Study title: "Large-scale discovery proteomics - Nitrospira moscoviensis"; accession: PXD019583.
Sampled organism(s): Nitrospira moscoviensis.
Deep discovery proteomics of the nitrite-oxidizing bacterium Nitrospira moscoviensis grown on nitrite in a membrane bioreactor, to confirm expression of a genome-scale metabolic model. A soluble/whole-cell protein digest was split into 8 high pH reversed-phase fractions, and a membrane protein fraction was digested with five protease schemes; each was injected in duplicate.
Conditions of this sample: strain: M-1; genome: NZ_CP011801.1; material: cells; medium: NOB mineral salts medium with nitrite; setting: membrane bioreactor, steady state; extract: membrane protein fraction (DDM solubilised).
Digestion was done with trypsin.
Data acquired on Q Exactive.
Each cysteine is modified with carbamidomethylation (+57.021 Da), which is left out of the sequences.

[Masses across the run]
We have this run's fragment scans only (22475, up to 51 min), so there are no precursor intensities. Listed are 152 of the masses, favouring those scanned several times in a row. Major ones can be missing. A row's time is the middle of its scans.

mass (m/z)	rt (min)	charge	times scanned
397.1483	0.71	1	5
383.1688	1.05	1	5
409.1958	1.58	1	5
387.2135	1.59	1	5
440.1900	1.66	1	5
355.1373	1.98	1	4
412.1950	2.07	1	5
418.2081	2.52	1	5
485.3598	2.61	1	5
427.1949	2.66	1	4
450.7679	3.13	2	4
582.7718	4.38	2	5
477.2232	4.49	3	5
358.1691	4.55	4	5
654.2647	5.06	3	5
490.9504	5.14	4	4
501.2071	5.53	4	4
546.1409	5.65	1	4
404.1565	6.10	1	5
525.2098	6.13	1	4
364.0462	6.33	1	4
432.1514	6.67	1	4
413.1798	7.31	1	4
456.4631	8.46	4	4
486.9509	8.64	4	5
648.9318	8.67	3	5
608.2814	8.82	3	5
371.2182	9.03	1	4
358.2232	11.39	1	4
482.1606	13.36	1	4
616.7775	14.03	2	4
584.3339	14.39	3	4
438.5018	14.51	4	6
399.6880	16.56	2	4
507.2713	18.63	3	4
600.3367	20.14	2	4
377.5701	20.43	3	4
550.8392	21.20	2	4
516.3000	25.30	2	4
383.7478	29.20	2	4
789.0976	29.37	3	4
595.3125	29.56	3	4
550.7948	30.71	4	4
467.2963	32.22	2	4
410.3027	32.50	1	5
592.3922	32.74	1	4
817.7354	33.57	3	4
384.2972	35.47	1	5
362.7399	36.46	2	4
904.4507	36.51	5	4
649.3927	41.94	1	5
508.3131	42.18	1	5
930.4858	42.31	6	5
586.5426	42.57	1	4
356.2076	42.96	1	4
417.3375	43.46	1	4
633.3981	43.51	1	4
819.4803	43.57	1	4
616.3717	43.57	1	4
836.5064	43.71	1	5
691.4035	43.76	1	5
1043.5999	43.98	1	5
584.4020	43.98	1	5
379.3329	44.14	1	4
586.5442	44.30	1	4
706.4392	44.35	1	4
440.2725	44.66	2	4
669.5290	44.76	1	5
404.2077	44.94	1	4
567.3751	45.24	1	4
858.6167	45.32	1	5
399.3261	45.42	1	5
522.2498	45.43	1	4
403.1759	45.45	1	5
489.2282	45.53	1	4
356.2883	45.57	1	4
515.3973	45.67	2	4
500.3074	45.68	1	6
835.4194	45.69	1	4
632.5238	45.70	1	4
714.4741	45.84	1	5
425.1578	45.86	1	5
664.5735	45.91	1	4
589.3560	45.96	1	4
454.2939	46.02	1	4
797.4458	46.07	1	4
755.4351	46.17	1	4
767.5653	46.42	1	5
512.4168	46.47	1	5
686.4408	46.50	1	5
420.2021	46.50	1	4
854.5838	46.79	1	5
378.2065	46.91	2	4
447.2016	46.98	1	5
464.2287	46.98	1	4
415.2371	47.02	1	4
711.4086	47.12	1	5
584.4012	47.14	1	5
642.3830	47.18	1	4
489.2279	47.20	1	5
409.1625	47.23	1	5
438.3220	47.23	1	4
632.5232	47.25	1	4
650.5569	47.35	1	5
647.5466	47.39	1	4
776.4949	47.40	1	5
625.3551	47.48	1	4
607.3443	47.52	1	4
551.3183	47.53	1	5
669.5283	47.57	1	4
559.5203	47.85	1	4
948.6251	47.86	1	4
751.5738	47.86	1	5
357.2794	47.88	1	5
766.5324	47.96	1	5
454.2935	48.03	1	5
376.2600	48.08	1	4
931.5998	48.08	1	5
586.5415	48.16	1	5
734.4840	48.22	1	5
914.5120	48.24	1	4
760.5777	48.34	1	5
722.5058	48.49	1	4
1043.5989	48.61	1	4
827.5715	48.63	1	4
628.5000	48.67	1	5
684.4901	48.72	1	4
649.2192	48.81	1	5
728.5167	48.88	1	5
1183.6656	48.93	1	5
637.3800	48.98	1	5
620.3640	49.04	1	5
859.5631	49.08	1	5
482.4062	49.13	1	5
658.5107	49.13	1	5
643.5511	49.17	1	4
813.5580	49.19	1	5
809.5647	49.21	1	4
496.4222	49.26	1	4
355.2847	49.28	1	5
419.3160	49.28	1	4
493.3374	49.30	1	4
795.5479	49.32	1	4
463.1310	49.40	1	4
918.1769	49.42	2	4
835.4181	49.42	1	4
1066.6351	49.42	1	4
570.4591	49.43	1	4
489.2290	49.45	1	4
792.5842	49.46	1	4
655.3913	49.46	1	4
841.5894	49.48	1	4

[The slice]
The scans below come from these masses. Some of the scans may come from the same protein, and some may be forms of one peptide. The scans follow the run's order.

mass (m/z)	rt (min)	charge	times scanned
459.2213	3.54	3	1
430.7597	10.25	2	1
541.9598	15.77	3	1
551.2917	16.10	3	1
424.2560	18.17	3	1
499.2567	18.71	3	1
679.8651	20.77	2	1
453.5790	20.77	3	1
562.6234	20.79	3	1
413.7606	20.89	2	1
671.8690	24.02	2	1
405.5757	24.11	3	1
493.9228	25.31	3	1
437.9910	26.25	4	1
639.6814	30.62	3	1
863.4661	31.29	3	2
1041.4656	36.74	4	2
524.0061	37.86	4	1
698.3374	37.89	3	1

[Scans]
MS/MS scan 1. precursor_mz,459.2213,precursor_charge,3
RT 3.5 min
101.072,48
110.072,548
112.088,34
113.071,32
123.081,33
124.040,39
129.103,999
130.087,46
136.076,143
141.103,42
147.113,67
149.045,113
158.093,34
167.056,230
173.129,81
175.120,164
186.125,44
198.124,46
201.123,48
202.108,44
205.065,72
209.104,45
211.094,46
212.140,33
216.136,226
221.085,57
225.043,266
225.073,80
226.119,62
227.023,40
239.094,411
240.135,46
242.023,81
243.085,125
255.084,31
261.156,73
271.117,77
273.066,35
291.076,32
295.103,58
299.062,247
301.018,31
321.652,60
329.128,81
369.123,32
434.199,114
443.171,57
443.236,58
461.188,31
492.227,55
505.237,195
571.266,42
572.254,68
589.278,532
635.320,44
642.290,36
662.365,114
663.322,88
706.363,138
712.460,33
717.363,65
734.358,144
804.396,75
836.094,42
Peak assignments:
* 175.120 = y1 +R
* 434.199 = y4 +SGD
* 505.237 = y5 +A
* 642.290 = y6 +H
* 321.652 = y6^2+
* 443.236 = b5
* 663.322 = b7 +YG
* 734.358 = b8 +A
* 158.093 = y1-NH3
* 589.278 = b6-NH3
* 706.363 = a8
* 110.072 = H immonium
* 112.088 = R-NH3 immonium
* 136.076 = Y immonium
Candidate sequences:
1. RAGTGYGAHASGDR: 0.90
Protein: Alanine--tRNA ligase (alaS, A0A0K2GD80)

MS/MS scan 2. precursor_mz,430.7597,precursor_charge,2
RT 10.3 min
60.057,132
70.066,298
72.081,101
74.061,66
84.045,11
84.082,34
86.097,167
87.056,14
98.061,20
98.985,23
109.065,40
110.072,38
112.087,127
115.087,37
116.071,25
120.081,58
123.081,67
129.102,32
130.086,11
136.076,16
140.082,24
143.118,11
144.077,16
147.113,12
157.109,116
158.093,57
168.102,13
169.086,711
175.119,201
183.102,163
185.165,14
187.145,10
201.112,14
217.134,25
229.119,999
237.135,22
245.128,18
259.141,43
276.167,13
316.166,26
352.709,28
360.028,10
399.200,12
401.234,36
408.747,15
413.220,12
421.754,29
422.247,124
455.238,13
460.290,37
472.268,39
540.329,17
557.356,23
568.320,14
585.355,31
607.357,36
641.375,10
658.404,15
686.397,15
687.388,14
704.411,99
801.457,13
Peak assignments:
* 175.119 = y1 +R
* 276.167 = y2 +T
* 460.290 = y4 +AI
* 607.357 = y5 +F
* 704.411 = y6 +P
* 352.709 = y6^2+
* 401.234 = b3 +RPF
* 472.268 = b4 +A
* 585.355 = b5 +I
* 686.397 = b6 +T
* 157.109 = y1-H2O
* 158.093 = y1-NH3
* 259.141 = y2-NH3
* 687.388 = y6-NH3
* 237.135 = b2-NH3
* 455.238 = b4-NH3
* 568.320 = b5-NH3
* 557.356 = a5
* 658.404 = a6
* 421.754 = parent-H2O^2+
* 422.247 = parent-NH3^2+
* 316.166 = PFA internal
* 70.066 = P immonium
* 74.061 = T immonium
* 86.097 = L/I immonium
* 112.087 = R-NH3 immonium
* 120.081 = F immonium
Candidate sequences:
1. RPFAITR: 0.99
Protein: RND efflux system, outer membrane factor lipoprotein (ttgC, A0A0K2G6B8)

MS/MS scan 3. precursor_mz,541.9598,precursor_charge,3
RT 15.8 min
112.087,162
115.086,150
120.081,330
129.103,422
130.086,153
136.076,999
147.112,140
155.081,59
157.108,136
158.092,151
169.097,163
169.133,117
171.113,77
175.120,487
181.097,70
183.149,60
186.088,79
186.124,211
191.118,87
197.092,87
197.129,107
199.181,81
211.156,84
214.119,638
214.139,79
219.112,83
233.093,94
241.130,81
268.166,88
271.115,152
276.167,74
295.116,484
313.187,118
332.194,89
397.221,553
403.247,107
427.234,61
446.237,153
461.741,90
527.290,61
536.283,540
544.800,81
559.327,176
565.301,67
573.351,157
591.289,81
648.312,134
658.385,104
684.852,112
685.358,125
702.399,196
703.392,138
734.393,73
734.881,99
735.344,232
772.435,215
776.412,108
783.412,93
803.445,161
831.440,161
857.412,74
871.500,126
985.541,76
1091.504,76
Peak assignments:
* 175.120 = y1 +R
* 276.167 = y2 +T
* 536.283 = y4 +PY
* 397.221 = y6^2+ +TR
* 461.741 = y7^2+ +E
* 684.852 = y11^2+
* 734.393 = y12^2+ +V
* 403.247 = b3 +RVF
* 573.351 = b5 +LG
* 702.399 = b6 +E
* 831.440 = b7 +E
* 544.800 = b9^2+ +TR
* 157.108 = y1-H2O
* 158.092 = y1-NH3
* 776.412 = y6-NH3
* 1091.504 = y9-NH3
* 685.358 = b6-NH3
* 803.445 = a7
* 171.113 = LG internal
* 112.087 = R-NH3 immonium
* 120.081 = F immonium
* 136.076 = Y immonium
Candidate sequences:
1. RVFLGEETRPYTR: 0.99
Protein: Alanine--tRNA ligase (alaS, A0A0K2GD80)

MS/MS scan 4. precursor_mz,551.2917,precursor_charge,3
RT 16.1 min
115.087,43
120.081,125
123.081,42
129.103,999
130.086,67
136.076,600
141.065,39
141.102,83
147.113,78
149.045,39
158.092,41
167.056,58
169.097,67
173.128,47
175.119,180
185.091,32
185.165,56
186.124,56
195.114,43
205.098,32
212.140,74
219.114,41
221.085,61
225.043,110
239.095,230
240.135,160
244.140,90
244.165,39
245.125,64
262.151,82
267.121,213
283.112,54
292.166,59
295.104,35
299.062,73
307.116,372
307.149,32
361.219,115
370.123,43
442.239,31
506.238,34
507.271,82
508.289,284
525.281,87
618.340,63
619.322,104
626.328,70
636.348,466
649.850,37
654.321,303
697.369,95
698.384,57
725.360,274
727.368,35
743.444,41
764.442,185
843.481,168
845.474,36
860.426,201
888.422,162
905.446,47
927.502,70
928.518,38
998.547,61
Peak assignments:
* 175.119 = y1 +R
* 262.151 = y2 +S
* 361.219 = y3 +V
* 508.289 = y4 +F
* 636.348 = y5 +Q
* 764.442 = y6 +K
* 927.502 = y7 +Y
* 998.547 = y8 +A
* 244.140 = b2 +RS
* 525.281 = b5 +PPS
* 654.321 = b6 +E
* 725.360 = b7 +A
* 888.422 = b8 +Y
* 158.092 = y1-NH3
* 245.125 = y2-NH3
* 618.340 = y5-H2O
* 619.322 = y5-NH3
* 507.271 = b5-H2O
* 626.328 = a6
* 697.369 = a7
* 860.426 = a8
* 185.091 = SP internal
* 195.114 = PP internal
* 292.166 = YK internal
* 120.081 = F immonium
* 136.076 = Y immonium
Candidate sequences:
1. RSPPSEAYKQFVSR: 0.99
Protein: Glycine-zipper-containing OmpA-like membrane domain-containing protein (NITMOv2_2440, A0A0K2GD29)

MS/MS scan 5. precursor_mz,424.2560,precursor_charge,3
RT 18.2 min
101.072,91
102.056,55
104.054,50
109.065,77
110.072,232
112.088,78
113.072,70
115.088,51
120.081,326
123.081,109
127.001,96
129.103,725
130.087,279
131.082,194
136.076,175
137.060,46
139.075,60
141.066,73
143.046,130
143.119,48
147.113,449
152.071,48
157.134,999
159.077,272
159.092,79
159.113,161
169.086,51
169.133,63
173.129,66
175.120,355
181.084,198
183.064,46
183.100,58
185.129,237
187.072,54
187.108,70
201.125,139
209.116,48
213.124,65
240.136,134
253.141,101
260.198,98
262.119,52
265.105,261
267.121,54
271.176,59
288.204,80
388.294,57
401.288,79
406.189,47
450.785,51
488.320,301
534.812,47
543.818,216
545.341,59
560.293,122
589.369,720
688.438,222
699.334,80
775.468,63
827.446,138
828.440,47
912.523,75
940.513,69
Peak assignments:
* 147.113 = y1 +K
* 260.198 = y2 +L
* 388.294 = y3 +K
* 450.785 = y7^2+
* 543.818 = y9^2+ +AD
* 185.129 = b2 +AL
* 129.103 = y1-H2O
* 130.087 = y1-NH3
* 534.812 = y9-H2O^2+
* 157.134 = a2
* 101.072 = Q immonium
* 112.088 = R-NH3 immonium
Candidate sequences:
1. ALADQLRDKLK: 0.99
Protein: Alanine--tRNA ligase (alaS, A0A0K2GD80)
Further peaks fit a co-eluting peptide: ASVTSLLR (2+), giving b2 159.077, y1 175.120, y2 288.204, y3 401.288, y4 488.320, y5 589.369, y6 688.438, y7 775.468

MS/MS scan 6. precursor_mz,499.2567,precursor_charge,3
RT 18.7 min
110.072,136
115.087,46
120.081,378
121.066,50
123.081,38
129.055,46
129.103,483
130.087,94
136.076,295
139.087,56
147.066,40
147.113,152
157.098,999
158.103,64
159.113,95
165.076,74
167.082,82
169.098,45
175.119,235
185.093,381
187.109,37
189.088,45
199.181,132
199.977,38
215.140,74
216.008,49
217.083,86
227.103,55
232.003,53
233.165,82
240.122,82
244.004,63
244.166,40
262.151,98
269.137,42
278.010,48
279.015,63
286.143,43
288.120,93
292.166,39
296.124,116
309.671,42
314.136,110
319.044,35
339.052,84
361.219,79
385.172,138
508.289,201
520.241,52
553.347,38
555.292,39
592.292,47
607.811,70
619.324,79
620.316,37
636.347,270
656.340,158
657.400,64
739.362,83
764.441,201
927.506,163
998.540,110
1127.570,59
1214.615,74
Against scan 4, the neutral mass is about 156.11 Da lighter. Shared peaks include scan 4's y1, y2, y3, y4, y5, y6, y7 and y8.
Peak assignments:
* 175.119 = y1 +R
* 262.151 = y2 +S
* 361.219 = y3 +V
* 508.289 = y4 +F
* 636.347 = y5 +Q
* 764.441 = y6 +K
* 927.506 = y7 +Y
* 998.540 = y8 +A
* 1214.615 = y10 +SE
* 607.811 = y10^2+
* 656.340 = y11^2+ +P
* 185.093 = b2 +SP
* 619.324 = y5-NH3
* 309.671 = y5-H2O^2+
* 555.292 = y9-H2O^2+
* 167.082 = b2-H2O
* 157.098 = a2
* 159.113 = VS-CO internal
* 169.098 = VS-H2O internal
* 187.109 = VS internal
* 189.088 = SE-CO internal
* 217.083 = SE internal
* 288.120 = SEA internal
* 292.166 = YK internal
* 296.124 = PSE-H2O internal
* 314.136 = PSE internal
* 385.172 = PSEA internal
* 120.081 = F immonium
* 136.076 = Y immonium
* 158.103 = a2 isotope
Candidate sequences:
1. SPPSEAYKQFVSR: 0.99
Protein: Glycine-zipper-containing OmpA-like membrane domain-containing protein (NITMOv2_2440, A0A0K2GD29)

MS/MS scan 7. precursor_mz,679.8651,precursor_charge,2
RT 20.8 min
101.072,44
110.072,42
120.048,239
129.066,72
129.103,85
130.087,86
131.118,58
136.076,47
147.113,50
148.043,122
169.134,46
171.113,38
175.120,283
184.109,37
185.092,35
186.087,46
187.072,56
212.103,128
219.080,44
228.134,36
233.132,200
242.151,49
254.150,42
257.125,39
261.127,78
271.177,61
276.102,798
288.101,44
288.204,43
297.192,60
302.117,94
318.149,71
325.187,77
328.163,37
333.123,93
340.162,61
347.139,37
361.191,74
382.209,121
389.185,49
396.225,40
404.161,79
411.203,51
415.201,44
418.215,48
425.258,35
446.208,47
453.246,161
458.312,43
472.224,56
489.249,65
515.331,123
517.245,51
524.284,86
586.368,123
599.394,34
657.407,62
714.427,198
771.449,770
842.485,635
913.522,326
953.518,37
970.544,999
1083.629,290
Peak assignments:
* 175.120 = y1 +R
* 288.204 = y2 +L
* 458.312 = y4 +GL
* 515.331 = y5 +G
* 586.368 = y6 +A
* 657.407 = y7 +A
* 714.427 = y8 +G
* 771.449 = y9 +G
* 842.485 = y10 +A
* 913.522 = y11 +A
* 970.544 = y12 +G
* 1083.629 = y13 +I
* 129.066 = b2 +GA
* 276.102 = b3 +M[+15.9949]
* 389.185 = b4 +I
* 446.208 = b5 +G
* 517.245 = b6 +A
* 271.177 = y2-NH3
* 953.518 = y12-NH3
* 212.103 = b3-CH4SO
* 325.187 = b4-CH4SO
* 382.209 = b5-CH4SO
* 453.246 = b6-CH4SO
* 524.284 = b7-CH4SO
* 101.072 = a2
* 361.191 = a4
* 418.215 = a5
* 489.249 = a6
* 171.113 = IG internal
* 186.087 = AGG internal
* 219.080 = AM[+15.9949] internal
* 228.134 = GGL internal
* 233.132 = M[+15.9949]I-CO internal
* 242.151 = IGA internal
* 257.125 = GAAG internal
* 261.127 = M[+15.9949]I internal
* 318.149 = M[+15.9949]IG internal
Candidate sequences:
1. GAM[+15.9949]IGAAGGAAGGLLR: 0.99
Protein: Glycine-zipper-containing OmpA-like membrane domain-containing protein (NITMOv2_2440, A0A0K2GD29)

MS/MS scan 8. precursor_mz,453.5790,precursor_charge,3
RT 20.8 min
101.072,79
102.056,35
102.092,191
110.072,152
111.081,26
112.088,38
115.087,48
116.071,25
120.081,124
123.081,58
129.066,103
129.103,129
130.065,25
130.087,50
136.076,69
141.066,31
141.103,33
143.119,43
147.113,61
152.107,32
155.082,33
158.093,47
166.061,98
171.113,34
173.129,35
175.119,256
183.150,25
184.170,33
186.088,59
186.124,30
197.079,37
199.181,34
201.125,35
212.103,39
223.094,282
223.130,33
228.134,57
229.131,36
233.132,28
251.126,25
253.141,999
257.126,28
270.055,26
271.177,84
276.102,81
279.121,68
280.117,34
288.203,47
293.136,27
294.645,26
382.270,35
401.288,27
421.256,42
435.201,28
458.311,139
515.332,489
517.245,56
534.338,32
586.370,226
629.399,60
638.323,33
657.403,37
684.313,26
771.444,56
The same neutral mass as scan 7, at another charge and at about the same time. Recurring here: scan 7's b6, y1, y2, y4, y5, y6, y7 and y9.
Peak assignments:
* 175.119 = y1 +R
* 288.203 = y2 +L
* 401.288 = y3 +L
* 458.311 = y4 +G
* 515.332 = y5 +G
* 586.370 = y6 +A
* 657.403 = y7 +A
* 771.444 = y9 +GG
* 129.066 = b2 +GA
* 276.102 = b3 +M[+15.9949]
* 517.245 = b6 +IGA
* 158.093 = y1-NH3
* 271.177 = y2-NH3
* 212.103 = b3-CH4SO
* 638.323 = b9-CH4SO
* 684.313 = b9-H2O
* 101.072 = a2
* 186.088 = AGG internal
* 228.134 = GGL internal
* 257.126 = GAAG internal
* 112.088 = R-NH3 immonium
Candidate sequences:
1. GAM[+15.9949]IGAAGGAAGGLLR: 0.99
Protein: Glycine-zipper-containing OmpA-like membrane domain-containing protein (NITMOv2_2440, A0A0K2GD29)

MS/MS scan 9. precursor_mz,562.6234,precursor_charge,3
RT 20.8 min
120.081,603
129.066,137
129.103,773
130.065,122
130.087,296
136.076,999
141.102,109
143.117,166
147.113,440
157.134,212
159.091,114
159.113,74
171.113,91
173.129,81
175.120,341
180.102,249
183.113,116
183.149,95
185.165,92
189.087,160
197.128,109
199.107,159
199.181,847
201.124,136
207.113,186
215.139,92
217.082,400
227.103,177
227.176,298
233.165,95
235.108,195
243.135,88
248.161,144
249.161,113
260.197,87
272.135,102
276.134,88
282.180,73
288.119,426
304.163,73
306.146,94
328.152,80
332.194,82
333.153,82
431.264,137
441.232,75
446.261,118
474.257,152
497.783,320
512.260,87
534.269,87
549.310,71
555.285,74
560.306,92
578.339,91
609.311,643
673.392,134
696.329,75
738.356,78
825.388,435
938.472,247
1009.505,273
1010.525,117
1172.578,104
Peak assignments:
* 175.120 = y1 +R
* 304.163 = y2 +E
* 512.260 = y4 +AH
* 609.311 = y5 +P
* 738.356 = y6 +E
* 825.388 = y7 +S
* 938.472 = y8 +L
* 1009.505 = y9 +A
* 1172.578 = y10 +Y
* 227.176 = b2 +LL
* 199.181 = a2
* 288.119 = SEA internal
* 306.146 = AYA internal
* 136.076 = Y immonium
Candidate sequences:
1. LLSEAYALSEPAHER: 0.99
Protein: Uncharacterized protein (NITMOv2_0793, A0A0K2G8E1)

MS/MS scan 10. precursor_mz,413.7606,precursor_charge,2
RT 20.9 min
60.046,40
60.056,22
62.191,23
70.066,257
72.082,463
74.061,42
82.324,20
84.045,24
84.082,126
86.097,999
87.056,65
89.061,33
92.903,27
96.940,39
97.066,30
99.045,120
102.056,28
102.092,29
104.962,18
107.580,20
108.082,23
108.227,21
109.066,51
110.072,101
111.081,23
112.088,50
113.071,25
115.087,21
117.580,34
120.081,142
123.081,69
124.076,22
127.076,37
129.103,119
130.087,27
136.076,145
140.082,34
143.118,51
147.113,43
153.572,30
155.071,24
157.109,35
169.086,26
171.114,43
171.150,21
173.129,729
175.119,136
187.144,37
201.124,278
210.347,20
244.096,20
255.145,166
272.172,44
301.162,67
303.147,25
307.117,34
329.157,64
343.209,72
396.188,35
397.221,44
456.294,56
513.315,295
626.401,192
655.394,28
Peak assignments:
* 175.119 = y1 +R
* 272.172 = y2 +P
* 343.209 = y3 +A
* 456.294 = y4 +L
* 513.315 = y5 +G
* 626.401 = y6 +L
* 201.124 = b2 +SL
* 157.109 = y1-H2O
* 255.145 = y2-NH3
* 60.046 = a1
* 173.129 = a2
* 143.118 = LG-CO internal
* 171.114 = LG internal
* 70.066 = P immonium
* 86.097 = L/I immonium
* 112.088 = R-NH3 immonium
Candidate sequences:
1. SLLGLAPR: 0.99
Protein: P-type copper-exporting ATPase (actP, A0A0K2GE73)

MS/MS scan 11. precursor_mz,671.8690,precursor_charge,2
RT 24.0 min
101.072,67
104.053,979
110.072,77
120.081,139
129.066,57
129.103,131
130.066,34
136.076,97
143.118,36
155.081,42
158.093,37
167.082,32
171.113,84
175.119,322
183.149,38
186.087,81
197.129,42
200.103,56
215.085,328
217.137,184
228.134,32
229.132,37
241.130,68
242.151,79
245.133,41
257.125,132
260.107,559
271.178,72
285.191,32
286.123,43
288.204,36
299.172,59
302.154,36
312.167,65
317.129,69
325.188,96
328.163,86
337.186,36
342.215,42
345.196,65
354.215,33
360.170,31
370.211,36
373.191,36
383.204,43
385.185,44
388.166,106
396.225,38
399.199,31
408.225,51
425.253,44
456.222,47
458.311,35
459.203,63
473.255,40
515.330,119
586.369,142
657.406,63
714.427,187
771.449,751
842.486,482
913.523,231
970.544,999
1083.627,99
Relative to scan 8, the neutral mass is about 15.99 Da lighter. The peaks in common include that scan's b2, y1, y2, y4, y5, y6, y7 and y9. Shifted by that mass: scan 8's b3 to 260.107.
Peak assignments:
* 175.119 = y1 +R
* 288.204 = y2 +L
* 458.311 = y4 +GL
* 515.330 = y5 +G
* 586.369 = y6 +A
* 657.406 = y7 +A
* 714.427 = y8 +G
* 771.449 = y9 +G
* 842.486 = y10 +A
* 913.523 = y11 +A
* 970.544 = y12 +G
* 1083.627 = y13 +I
* 129.066 = b2 +GA
* 260.107 = b3 +M
* 373.191 = b4 +I
* 158.093 = y1-NH3
* 271.178 = y2-NH3
* 101.072 = a2
* 345.196 = a4
* 143.118 = IG-CO internal
* 171.113 = IG internal
* 186.087 = AGG internal
* 200.103 = GAA internal
* 217.137 = MI-CO internal
* 228.134 = GGL internal
* 242.151 = IGA internal
* 245.133 = MI internal
* 257.125 = GAAG internal
* 299.172 = AGGL internal
* 302.154 = MIG internal
* 104.053 = M immonium
Candidate sequences:
1. GAMIGAAGGAAGGLLR: 0.99
Protein: Glycine-zipper-containing OmpA-like membrane domain-containing protein (NITMOv2_2440, A0A0K2GD29)

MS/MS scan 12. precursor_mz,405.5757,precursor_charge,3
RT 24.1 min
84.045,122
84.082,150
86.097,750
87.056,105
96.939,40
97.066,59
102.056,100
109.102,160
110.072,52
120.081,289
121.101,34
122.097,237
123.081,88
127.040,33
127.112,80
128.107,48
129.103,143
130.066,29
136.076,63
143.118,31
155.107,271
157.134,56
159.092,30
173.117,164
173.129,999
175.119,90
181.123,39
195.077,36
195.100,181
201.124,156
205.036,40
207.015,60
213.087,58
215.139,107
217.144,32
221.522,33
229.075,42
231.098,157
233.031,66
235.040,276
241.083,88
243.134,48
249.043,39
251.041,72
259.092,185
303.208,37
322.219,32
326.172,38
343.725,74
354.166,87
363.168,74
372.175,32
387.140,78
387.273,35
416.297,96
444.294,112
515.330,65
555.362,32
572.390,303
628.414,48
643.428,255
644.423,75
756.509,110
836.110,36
Peak assignments:
* 416.297 = y3 +LRK
* 572.390 = y5 +GV
* 643.428 = y6 +A
* 322.219 = y6^2+
* 756.509 = y7 +L
* 201.124 = b2 +SL
* 129.103 = y1-H2O
* 555.362 = y5-NH3
* 173.129 = a2
* 84.045 = E-H2O immonium
* 84.082 = K-NH3 immonium
* 86.097 = L/I immonium
* 102.056 = E immonium
Candidate sequences:
1. SLEELAGVLRK: 0.99
Protein: Uncharacterized protein (NITMOv2_4807, A0A0K2GJP3)

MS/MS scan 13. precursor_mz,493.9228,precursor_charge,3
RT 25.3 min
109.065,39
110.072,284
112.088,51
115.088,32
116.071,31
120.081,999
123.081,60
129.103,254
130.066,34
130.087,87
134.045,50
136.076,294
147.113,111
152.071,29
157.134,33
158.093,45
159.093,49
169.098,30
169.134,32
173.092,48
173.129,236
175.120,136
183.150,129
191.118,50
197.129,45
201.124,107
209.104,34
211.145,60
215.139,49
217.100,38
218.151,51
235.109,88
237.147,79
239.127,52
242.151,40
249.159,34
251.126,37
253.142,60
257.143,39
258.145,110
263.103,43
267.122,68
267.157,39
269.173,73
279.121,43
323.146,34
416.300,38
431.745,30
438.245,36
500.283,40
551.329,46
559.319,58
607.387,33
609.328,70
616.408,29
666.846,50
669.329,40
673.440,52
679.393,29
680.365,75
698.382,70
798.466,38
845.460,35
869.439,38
Peak assignments:
* 175.120 = y1 +R
* 559.319 = y5
* 431.745 = y7^2+ +FR
* 500.283 = y8^2+ +H
* 609.328 = y10^2+ +FA
* 666.846 = y11^2+ +D
* 263.103 = b2 +FD
* 158.093 = y1-NH3
* 698.382 = y6-NH3
* 845.460 = y7-NH3
* 235.109 = a2
* 110.072 = H immonium
* 112.088 = R-NH3 immonium
* 120.081 = F immonium
Candidate sequences:
1. FDFAHFRPLSSR: 0.99
Protein: Alanine--tRNA ligase (alaS, A0A0K2GD80)

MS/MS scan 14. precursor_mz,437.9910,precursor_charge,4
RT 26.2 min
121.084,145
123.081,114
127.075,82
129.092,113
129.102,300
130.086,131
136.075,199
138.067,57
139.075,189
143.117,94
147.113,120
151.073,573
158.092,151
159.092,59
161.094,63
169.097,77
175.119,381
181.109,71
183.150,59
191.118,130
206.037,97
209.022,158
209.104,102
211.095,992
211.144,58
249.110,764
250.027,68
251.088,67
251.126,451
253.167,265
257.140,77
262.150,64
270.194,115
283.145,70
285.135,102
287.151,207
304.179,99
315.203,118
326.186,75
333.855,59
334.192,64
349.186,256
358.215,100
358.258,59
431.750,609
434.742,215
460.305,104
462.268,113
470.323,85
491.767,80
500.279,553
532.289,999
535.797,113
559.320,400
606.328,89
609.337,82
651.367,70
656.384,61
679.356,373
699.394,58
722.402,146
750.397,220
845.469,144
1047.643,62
Relative to scan 13, this peptide measures about 269.19 Da heavier. Recurring here: that scan's y1, y5, y7^2+, y8^2+ and y10^2+. Moved by the same mass: scan 13's b2 to 532.289 (b4 here).
Peak assignments:
* 175.119 = y1 +R
* 262.150 = y2 +S
* 349.186 = y3 +S
* 462.268 = y4 +L
* 559.320 = y5 +P
* 358.215 = y6^2+ +R
* 431.750 = y7^2+ +F
* 500.279 = y8^2+ +H
* 333.855 = y8^3+
* 535.797 = y9^2+ +A
* 609.337 = y10^2+ +F
* 270.194 = b2 +LR
* 532.289 = b4 +FD
* 679.356 = b5 +F
* 750.397 = b6 +A
* 158.092 = y1-NH3
* 845.469 = y7-NH3
* 491.767 = y8-NH3^2+
* 253.167 = b2-NH3
* 651.367 = a5
* 722.402 = a6
* 181.109 = AH-CO internal
* 183.150 = PL-CO internal
* 209.104 = AH internal
* 211.144 = PL internal
* 257.140 = HF-CO internal
* 285.135 = HF internal
* 304.179 = RF internal
* 334.192 = y8^3+ isotope
Candidate sequences:
1. LRFDFAHFRPLSSR: 0.99
Protein: Alanine--tRNA ligase (alaS, A0A0K2GD80)

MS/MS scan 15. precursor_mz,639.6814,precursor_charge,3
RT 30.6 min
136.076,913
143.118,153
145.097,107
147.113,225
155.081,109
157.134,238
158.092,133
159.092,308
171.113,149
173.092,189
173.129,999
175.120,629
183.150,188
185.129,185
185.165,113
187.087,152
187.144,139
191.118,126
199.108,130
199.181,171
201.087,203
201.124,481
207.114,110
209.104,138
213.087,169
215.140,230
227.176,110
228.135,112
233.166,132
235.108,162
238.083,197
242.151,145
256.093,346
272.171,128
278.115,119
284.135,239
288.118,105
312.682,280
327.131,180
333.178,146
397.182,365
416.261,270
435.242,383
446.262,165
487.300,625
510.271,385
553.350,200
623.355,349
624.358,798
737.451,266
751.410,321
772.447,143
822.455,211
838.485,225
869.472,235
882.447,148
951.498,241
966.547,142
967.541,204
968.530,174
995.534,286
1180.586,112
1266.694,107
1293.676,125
Peak assignments:
* 175.120 = y1 +R
* 416.261 = y4 +AVA
* 487.300 = y5 +A
* 624.358 = y6 +H
* 312.682 = y6^2+
* 737.451 = y7 +L
* 838.485 = y8 +T
* 966.547 = y9 +Q
* 397.182 = b3 +[+27.9949]-RPD
* 510.271 = b4 +L
* 623.355 = b5 +L
* 751.410 = b6 +Q
* 822.455 = b7 +A
* 951.498 = b8 +E
* 1180.586 = b10 +QT
* 1293.676 = b11 +L
* 158.092 = y1-NH3
* 242.151 = AAV internal
Candidate sequences:
1. [+27.9949]-RPDLLQAEQTLHAAVAR: 0.80
2. another sequence or form: 0.20
Protein: RND efflux system, outer membrane factor lipoprotein (ttgC, A0A0K2G6B8), if the peptide is right

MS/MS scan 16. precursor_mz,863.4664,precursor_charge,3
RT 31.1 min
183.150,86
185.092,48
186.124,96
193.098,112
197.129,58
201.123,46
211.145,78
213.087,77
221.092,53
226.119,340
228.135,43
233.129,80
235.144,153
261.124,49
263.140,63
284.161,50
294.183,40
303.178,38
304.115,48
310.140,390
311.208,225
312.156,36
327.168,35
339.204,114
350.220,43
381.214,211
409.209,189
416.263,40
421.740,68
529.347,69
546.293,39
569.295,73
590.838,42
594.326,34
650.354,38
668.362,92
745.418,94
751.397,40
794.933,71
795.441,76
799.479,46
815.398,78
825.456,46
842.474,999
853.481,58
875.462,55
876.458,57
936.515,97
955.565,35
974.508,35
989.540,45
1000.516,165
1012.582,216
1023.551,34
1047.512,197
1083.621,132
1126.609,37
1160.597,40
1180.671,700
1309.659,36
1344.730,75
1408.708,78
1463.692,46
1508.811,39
Peak assignments:
* 303.178 = y2 +QR
* 416.263 = y3 +L
* 529.347 = y4 +L
* 745.418 = y6 +SE
* 842.474 = y7 +P
* 421.740 = y7^2+
* 955.565 = y8 +L
* 1012.582 = y9 +G
* 1083.621 = y10 +A
* 1180.671 = y11 +P
* 590.838 = y11^2+
* 794.933 = y15^2+
* 186.124 = b2 +GK
* 853.481 = b8
* 1000.516 = b9 +M[+15.9949]
* 1309.659 = b12 +PPD
* 1408.708 = b13 +V
* 825.456 = y7-NH3
* 936.515 = b9-CH4SO
* 183.150 = PL-CO internal
* 185.092 = PS internal
* 197.129 = VP internal
* 211.145 = PL internal
* 213.087 = PD internal
* 226.119 = PAG internal
* 228.135 = QV internal
* 310.140 = PPD internal
* 312.156 = PDV internal
* 339.204 = PAGL internal
* 409.209 = PPDV internal
* 569.295 = PLTEQ internal
* 668.362 = PLTEQV internal
* 795.441 = y15^2+ isotope
Candidate sequences:
1. GKPLTEQVM[+15.9949]PPDVPAGLPSELLQR: 0.99
Protein: RND efflux system, outer membrane factor lipoprotein (ttgC, A0A0K2G6B8)

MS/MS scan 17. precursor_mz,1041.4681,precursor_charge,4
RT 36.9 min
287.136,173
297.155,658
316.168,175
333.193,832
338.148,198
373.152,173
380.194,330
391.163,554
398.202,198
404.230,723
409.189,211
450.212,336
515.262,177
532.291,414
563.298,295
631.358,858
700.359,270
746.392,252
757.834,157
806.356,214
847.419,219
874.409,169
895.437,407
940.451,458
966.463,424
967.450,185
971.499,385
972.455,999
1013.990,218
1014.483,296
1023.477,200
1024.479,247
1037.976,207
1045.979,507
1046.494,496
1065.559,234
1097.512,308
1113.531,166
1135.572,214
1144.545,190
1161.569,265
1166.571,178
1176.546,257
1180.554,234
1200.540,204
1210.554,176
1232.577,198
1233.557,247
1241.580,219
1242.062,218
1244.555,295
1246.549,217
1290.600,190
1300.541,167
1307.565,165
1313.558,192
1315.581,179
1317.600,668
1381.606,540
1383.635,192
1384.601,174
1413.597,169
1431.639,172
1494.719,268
Peak assignments: none
Candidate sequences: no reliable match

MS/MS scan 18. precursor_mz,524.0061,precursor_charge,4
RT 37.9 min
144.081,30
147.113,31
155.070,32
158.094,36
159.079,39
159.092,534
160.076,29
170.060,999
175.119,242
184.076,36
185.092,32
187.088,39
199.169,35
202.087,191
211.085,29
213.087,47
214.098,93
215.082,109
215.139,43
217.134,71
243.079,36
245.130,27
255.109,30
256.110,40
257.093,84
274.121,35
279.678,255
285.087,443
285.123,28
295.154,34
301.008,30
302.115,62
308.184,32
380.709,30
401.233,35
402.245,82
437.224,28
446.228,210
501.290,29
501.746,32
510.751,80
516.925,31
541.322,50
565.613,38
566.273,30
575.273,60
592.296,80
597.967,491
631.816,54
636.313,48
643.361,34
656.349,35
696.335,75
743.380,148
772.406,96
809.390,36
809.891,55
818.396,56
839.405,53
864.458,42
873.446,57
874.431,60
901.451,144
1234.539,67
Peak assignments:
* 175.119 = y1 +R
* 402.245 = y3 +LN
* 279.678 = y4^2+ +R
* 380.709 = y6^2+ +SD
* 446.228 = y7^2+ +M
* 510.751 = y8^2+ +E
* 575.273 = y9^2+ +E
* 631.816 = y10^2+ +L
* 696.335 = y11^2+ +E
* 565.613 = y13^3+ +FR
* 597.967 = y14^3+ +P
* 636.313 = y15^3+ +D
* 302.115 = b2 +WD
* 158.094 = y1-NH3
* 541.322 = y4-NH3
* 656.349 = y5-NH3
* 743.380 = y6-NH3
* 873.446 = y7-H2O
* 874.431 = y7-NH3
* 437.224 = y7-H2O^2+
* 501.746 = y8-H2O^2+
* 566.273 = y9-H2O^2+
* 839.405 = y13-NH3^2+
* 274.121 = a2
* 185.092 = DP-CO internal
* 213.087 = DP internal
* 217.134 = PF-CO internal
* 245.130 = PF internal
* 401.233 = PFR internal
* 643.361 = PFREL internal
* 772.406 = PFRELE internal
* 159.092 = W immonium
Candidate sequences:
1. WDPFRELEEMSDRLNR: 0.99
Protein: Heat shock protein, Hsp20 family (NITMOv2_2089, A0A0K2GC20)

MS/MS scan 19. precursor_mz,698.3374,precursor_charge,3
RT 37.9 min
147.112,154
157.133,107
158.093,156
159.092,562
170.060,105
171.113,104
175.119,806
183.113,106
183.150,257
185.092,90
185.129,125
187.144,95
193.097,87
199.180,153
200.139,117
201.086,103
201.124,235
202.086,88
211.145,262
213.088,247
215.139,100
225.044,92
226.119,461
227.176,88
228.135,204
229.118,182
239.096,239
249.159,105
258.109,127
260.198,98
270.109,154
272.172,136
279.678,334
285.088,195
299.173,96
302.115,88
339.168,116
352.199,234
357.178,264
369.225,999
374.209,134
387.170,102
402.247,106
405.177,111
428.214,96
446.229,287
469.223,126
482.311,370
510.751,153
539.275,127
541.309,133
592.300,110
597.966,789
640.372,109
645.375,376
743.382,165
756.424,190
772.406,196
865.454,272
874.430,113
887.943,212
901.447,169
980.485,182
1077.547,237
The same neutral mass as scan 18, in a different charge state and at about the same time. Recurring here: that scan's b2, y1, y3, y4^2+, y7^2+, y8^2+ and y14^3+.
Peak assignments:
* 175.119 = y1 +R
* 402.247 = y3 +LN
* 279.678 = y4^2+ +R
* 446.229 = y7^2+ +MSD
* 510.751 = y8^2+ +E
* 597.966 = y14^3+
* 302.115 = b2 +WD
* 158.093 = y1-NH3
* 743.382 = y6-NH3
* 874.430 = y7-NH3
* 887.943 = y14-NH3^2+
* 772.406 = PFRELE internal
* 159.092 = W immonium
Candidate sequences:
1. WDPFRELEEMSDRLNR: 0.90
Protein: Heat shock protein, Hsp20 family (NITMOv2_2089, A0A0K2GC20)

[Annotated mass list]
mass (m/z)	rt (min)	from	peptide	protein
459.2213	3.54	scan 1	RAGTGYGAHASGDR	alaS
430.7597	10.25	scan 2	RPFAITR	ttgC
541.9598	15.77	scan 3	RVFLGEETRPYTR	alaS
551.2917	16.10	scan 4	RSPPSEAYKQFVSR	Glycine-zipper-containing OmpA-like membrane domain-containing protein (A0A0K2GD29)
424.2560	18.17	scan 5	ALADQLRDKLK	alaS
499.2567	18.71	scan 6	SPPSEAYKQFVSR	Glycine-zipper-containing OmpA-like membrane domain-containing protein (A0A0K2GD29)
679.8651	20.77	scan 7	GAM[+15.9949]IGAAGGAAGGLLR	Glycine-zipper-containing OmpA-like membrane domain-containing protein (A0A0K2GD29)
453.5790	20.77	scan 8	GAM[+15.9949]IGAAGGAAGGLLR	Glycine-zipper-containing OmpA-like membrane domain-containing protein (A0A0K2GD29)
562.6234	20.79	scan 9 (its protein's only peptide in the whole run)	LLSEAYALSEPAHER	Uncharacterized protein (A0A0K2G8E1) (rests on one peptide)
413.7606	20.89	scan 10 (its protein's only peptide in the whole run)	SLLGLAPR	actP (rests on one peptide)
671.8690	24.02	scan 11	GAMIGAAGGAAGGLLR	Glycine-zipper-containing OmpA-like membrane domain-containing protein (A0A0K2GD29)
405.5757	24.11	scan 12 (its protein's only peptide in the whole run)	SLEELAGVLRK	Uncharacterized protein (A0A0K2GJP3) (rests on one peptide)
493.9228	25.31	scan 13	FDFAHFRPLSSR	alaS
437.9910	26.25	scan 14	LRFDFAHFRPLSSR	alaS
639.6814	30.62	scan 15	[+27.9949]-RPDLLQAEQTLHAAVAR (uncertain)	ttgC, if the peptide is right
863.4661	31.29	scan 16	GKPLTEQVM[+15.9949]PPDVPAGLPSELLQR	ttgC
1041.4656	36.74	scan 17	unassigned	-
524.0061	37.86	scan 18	WDPFRELEEMSDRLNR	Heat shock protein, Hsp20 family (A0A0K2GC20)
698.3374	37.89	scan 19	WDPFRELEEMSDRLNR	Heat shock protein, Hsp20 family (A0A0K2GC20)

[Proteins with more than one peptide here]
- Scans 1, 3, 5, 13 and 14: 5 peptides of Alanine--tRNA ligase (alaS, A0A0K2GD80). These scans cover residues 49-61, 258-271, 595-608 and 787-797 of its 877 residues.
- Scans 2 and 16: 2 peptides of RND efflux system, outer membrane factor lipoprotein (ttgC, A0A0K2G6B8). These scans cover residues 256-286 of its 478 residues. Scan 15 may belong here too.
- Scans 4, 6, 7, 8 and 11: 3 peptides of Glycine-zipper-containing OmpA-like membrane domain-containing protein (NITMOv2_2440, A0A0K2GD29). These scans cover residues 108-123 and 128-141 of its 154 residues.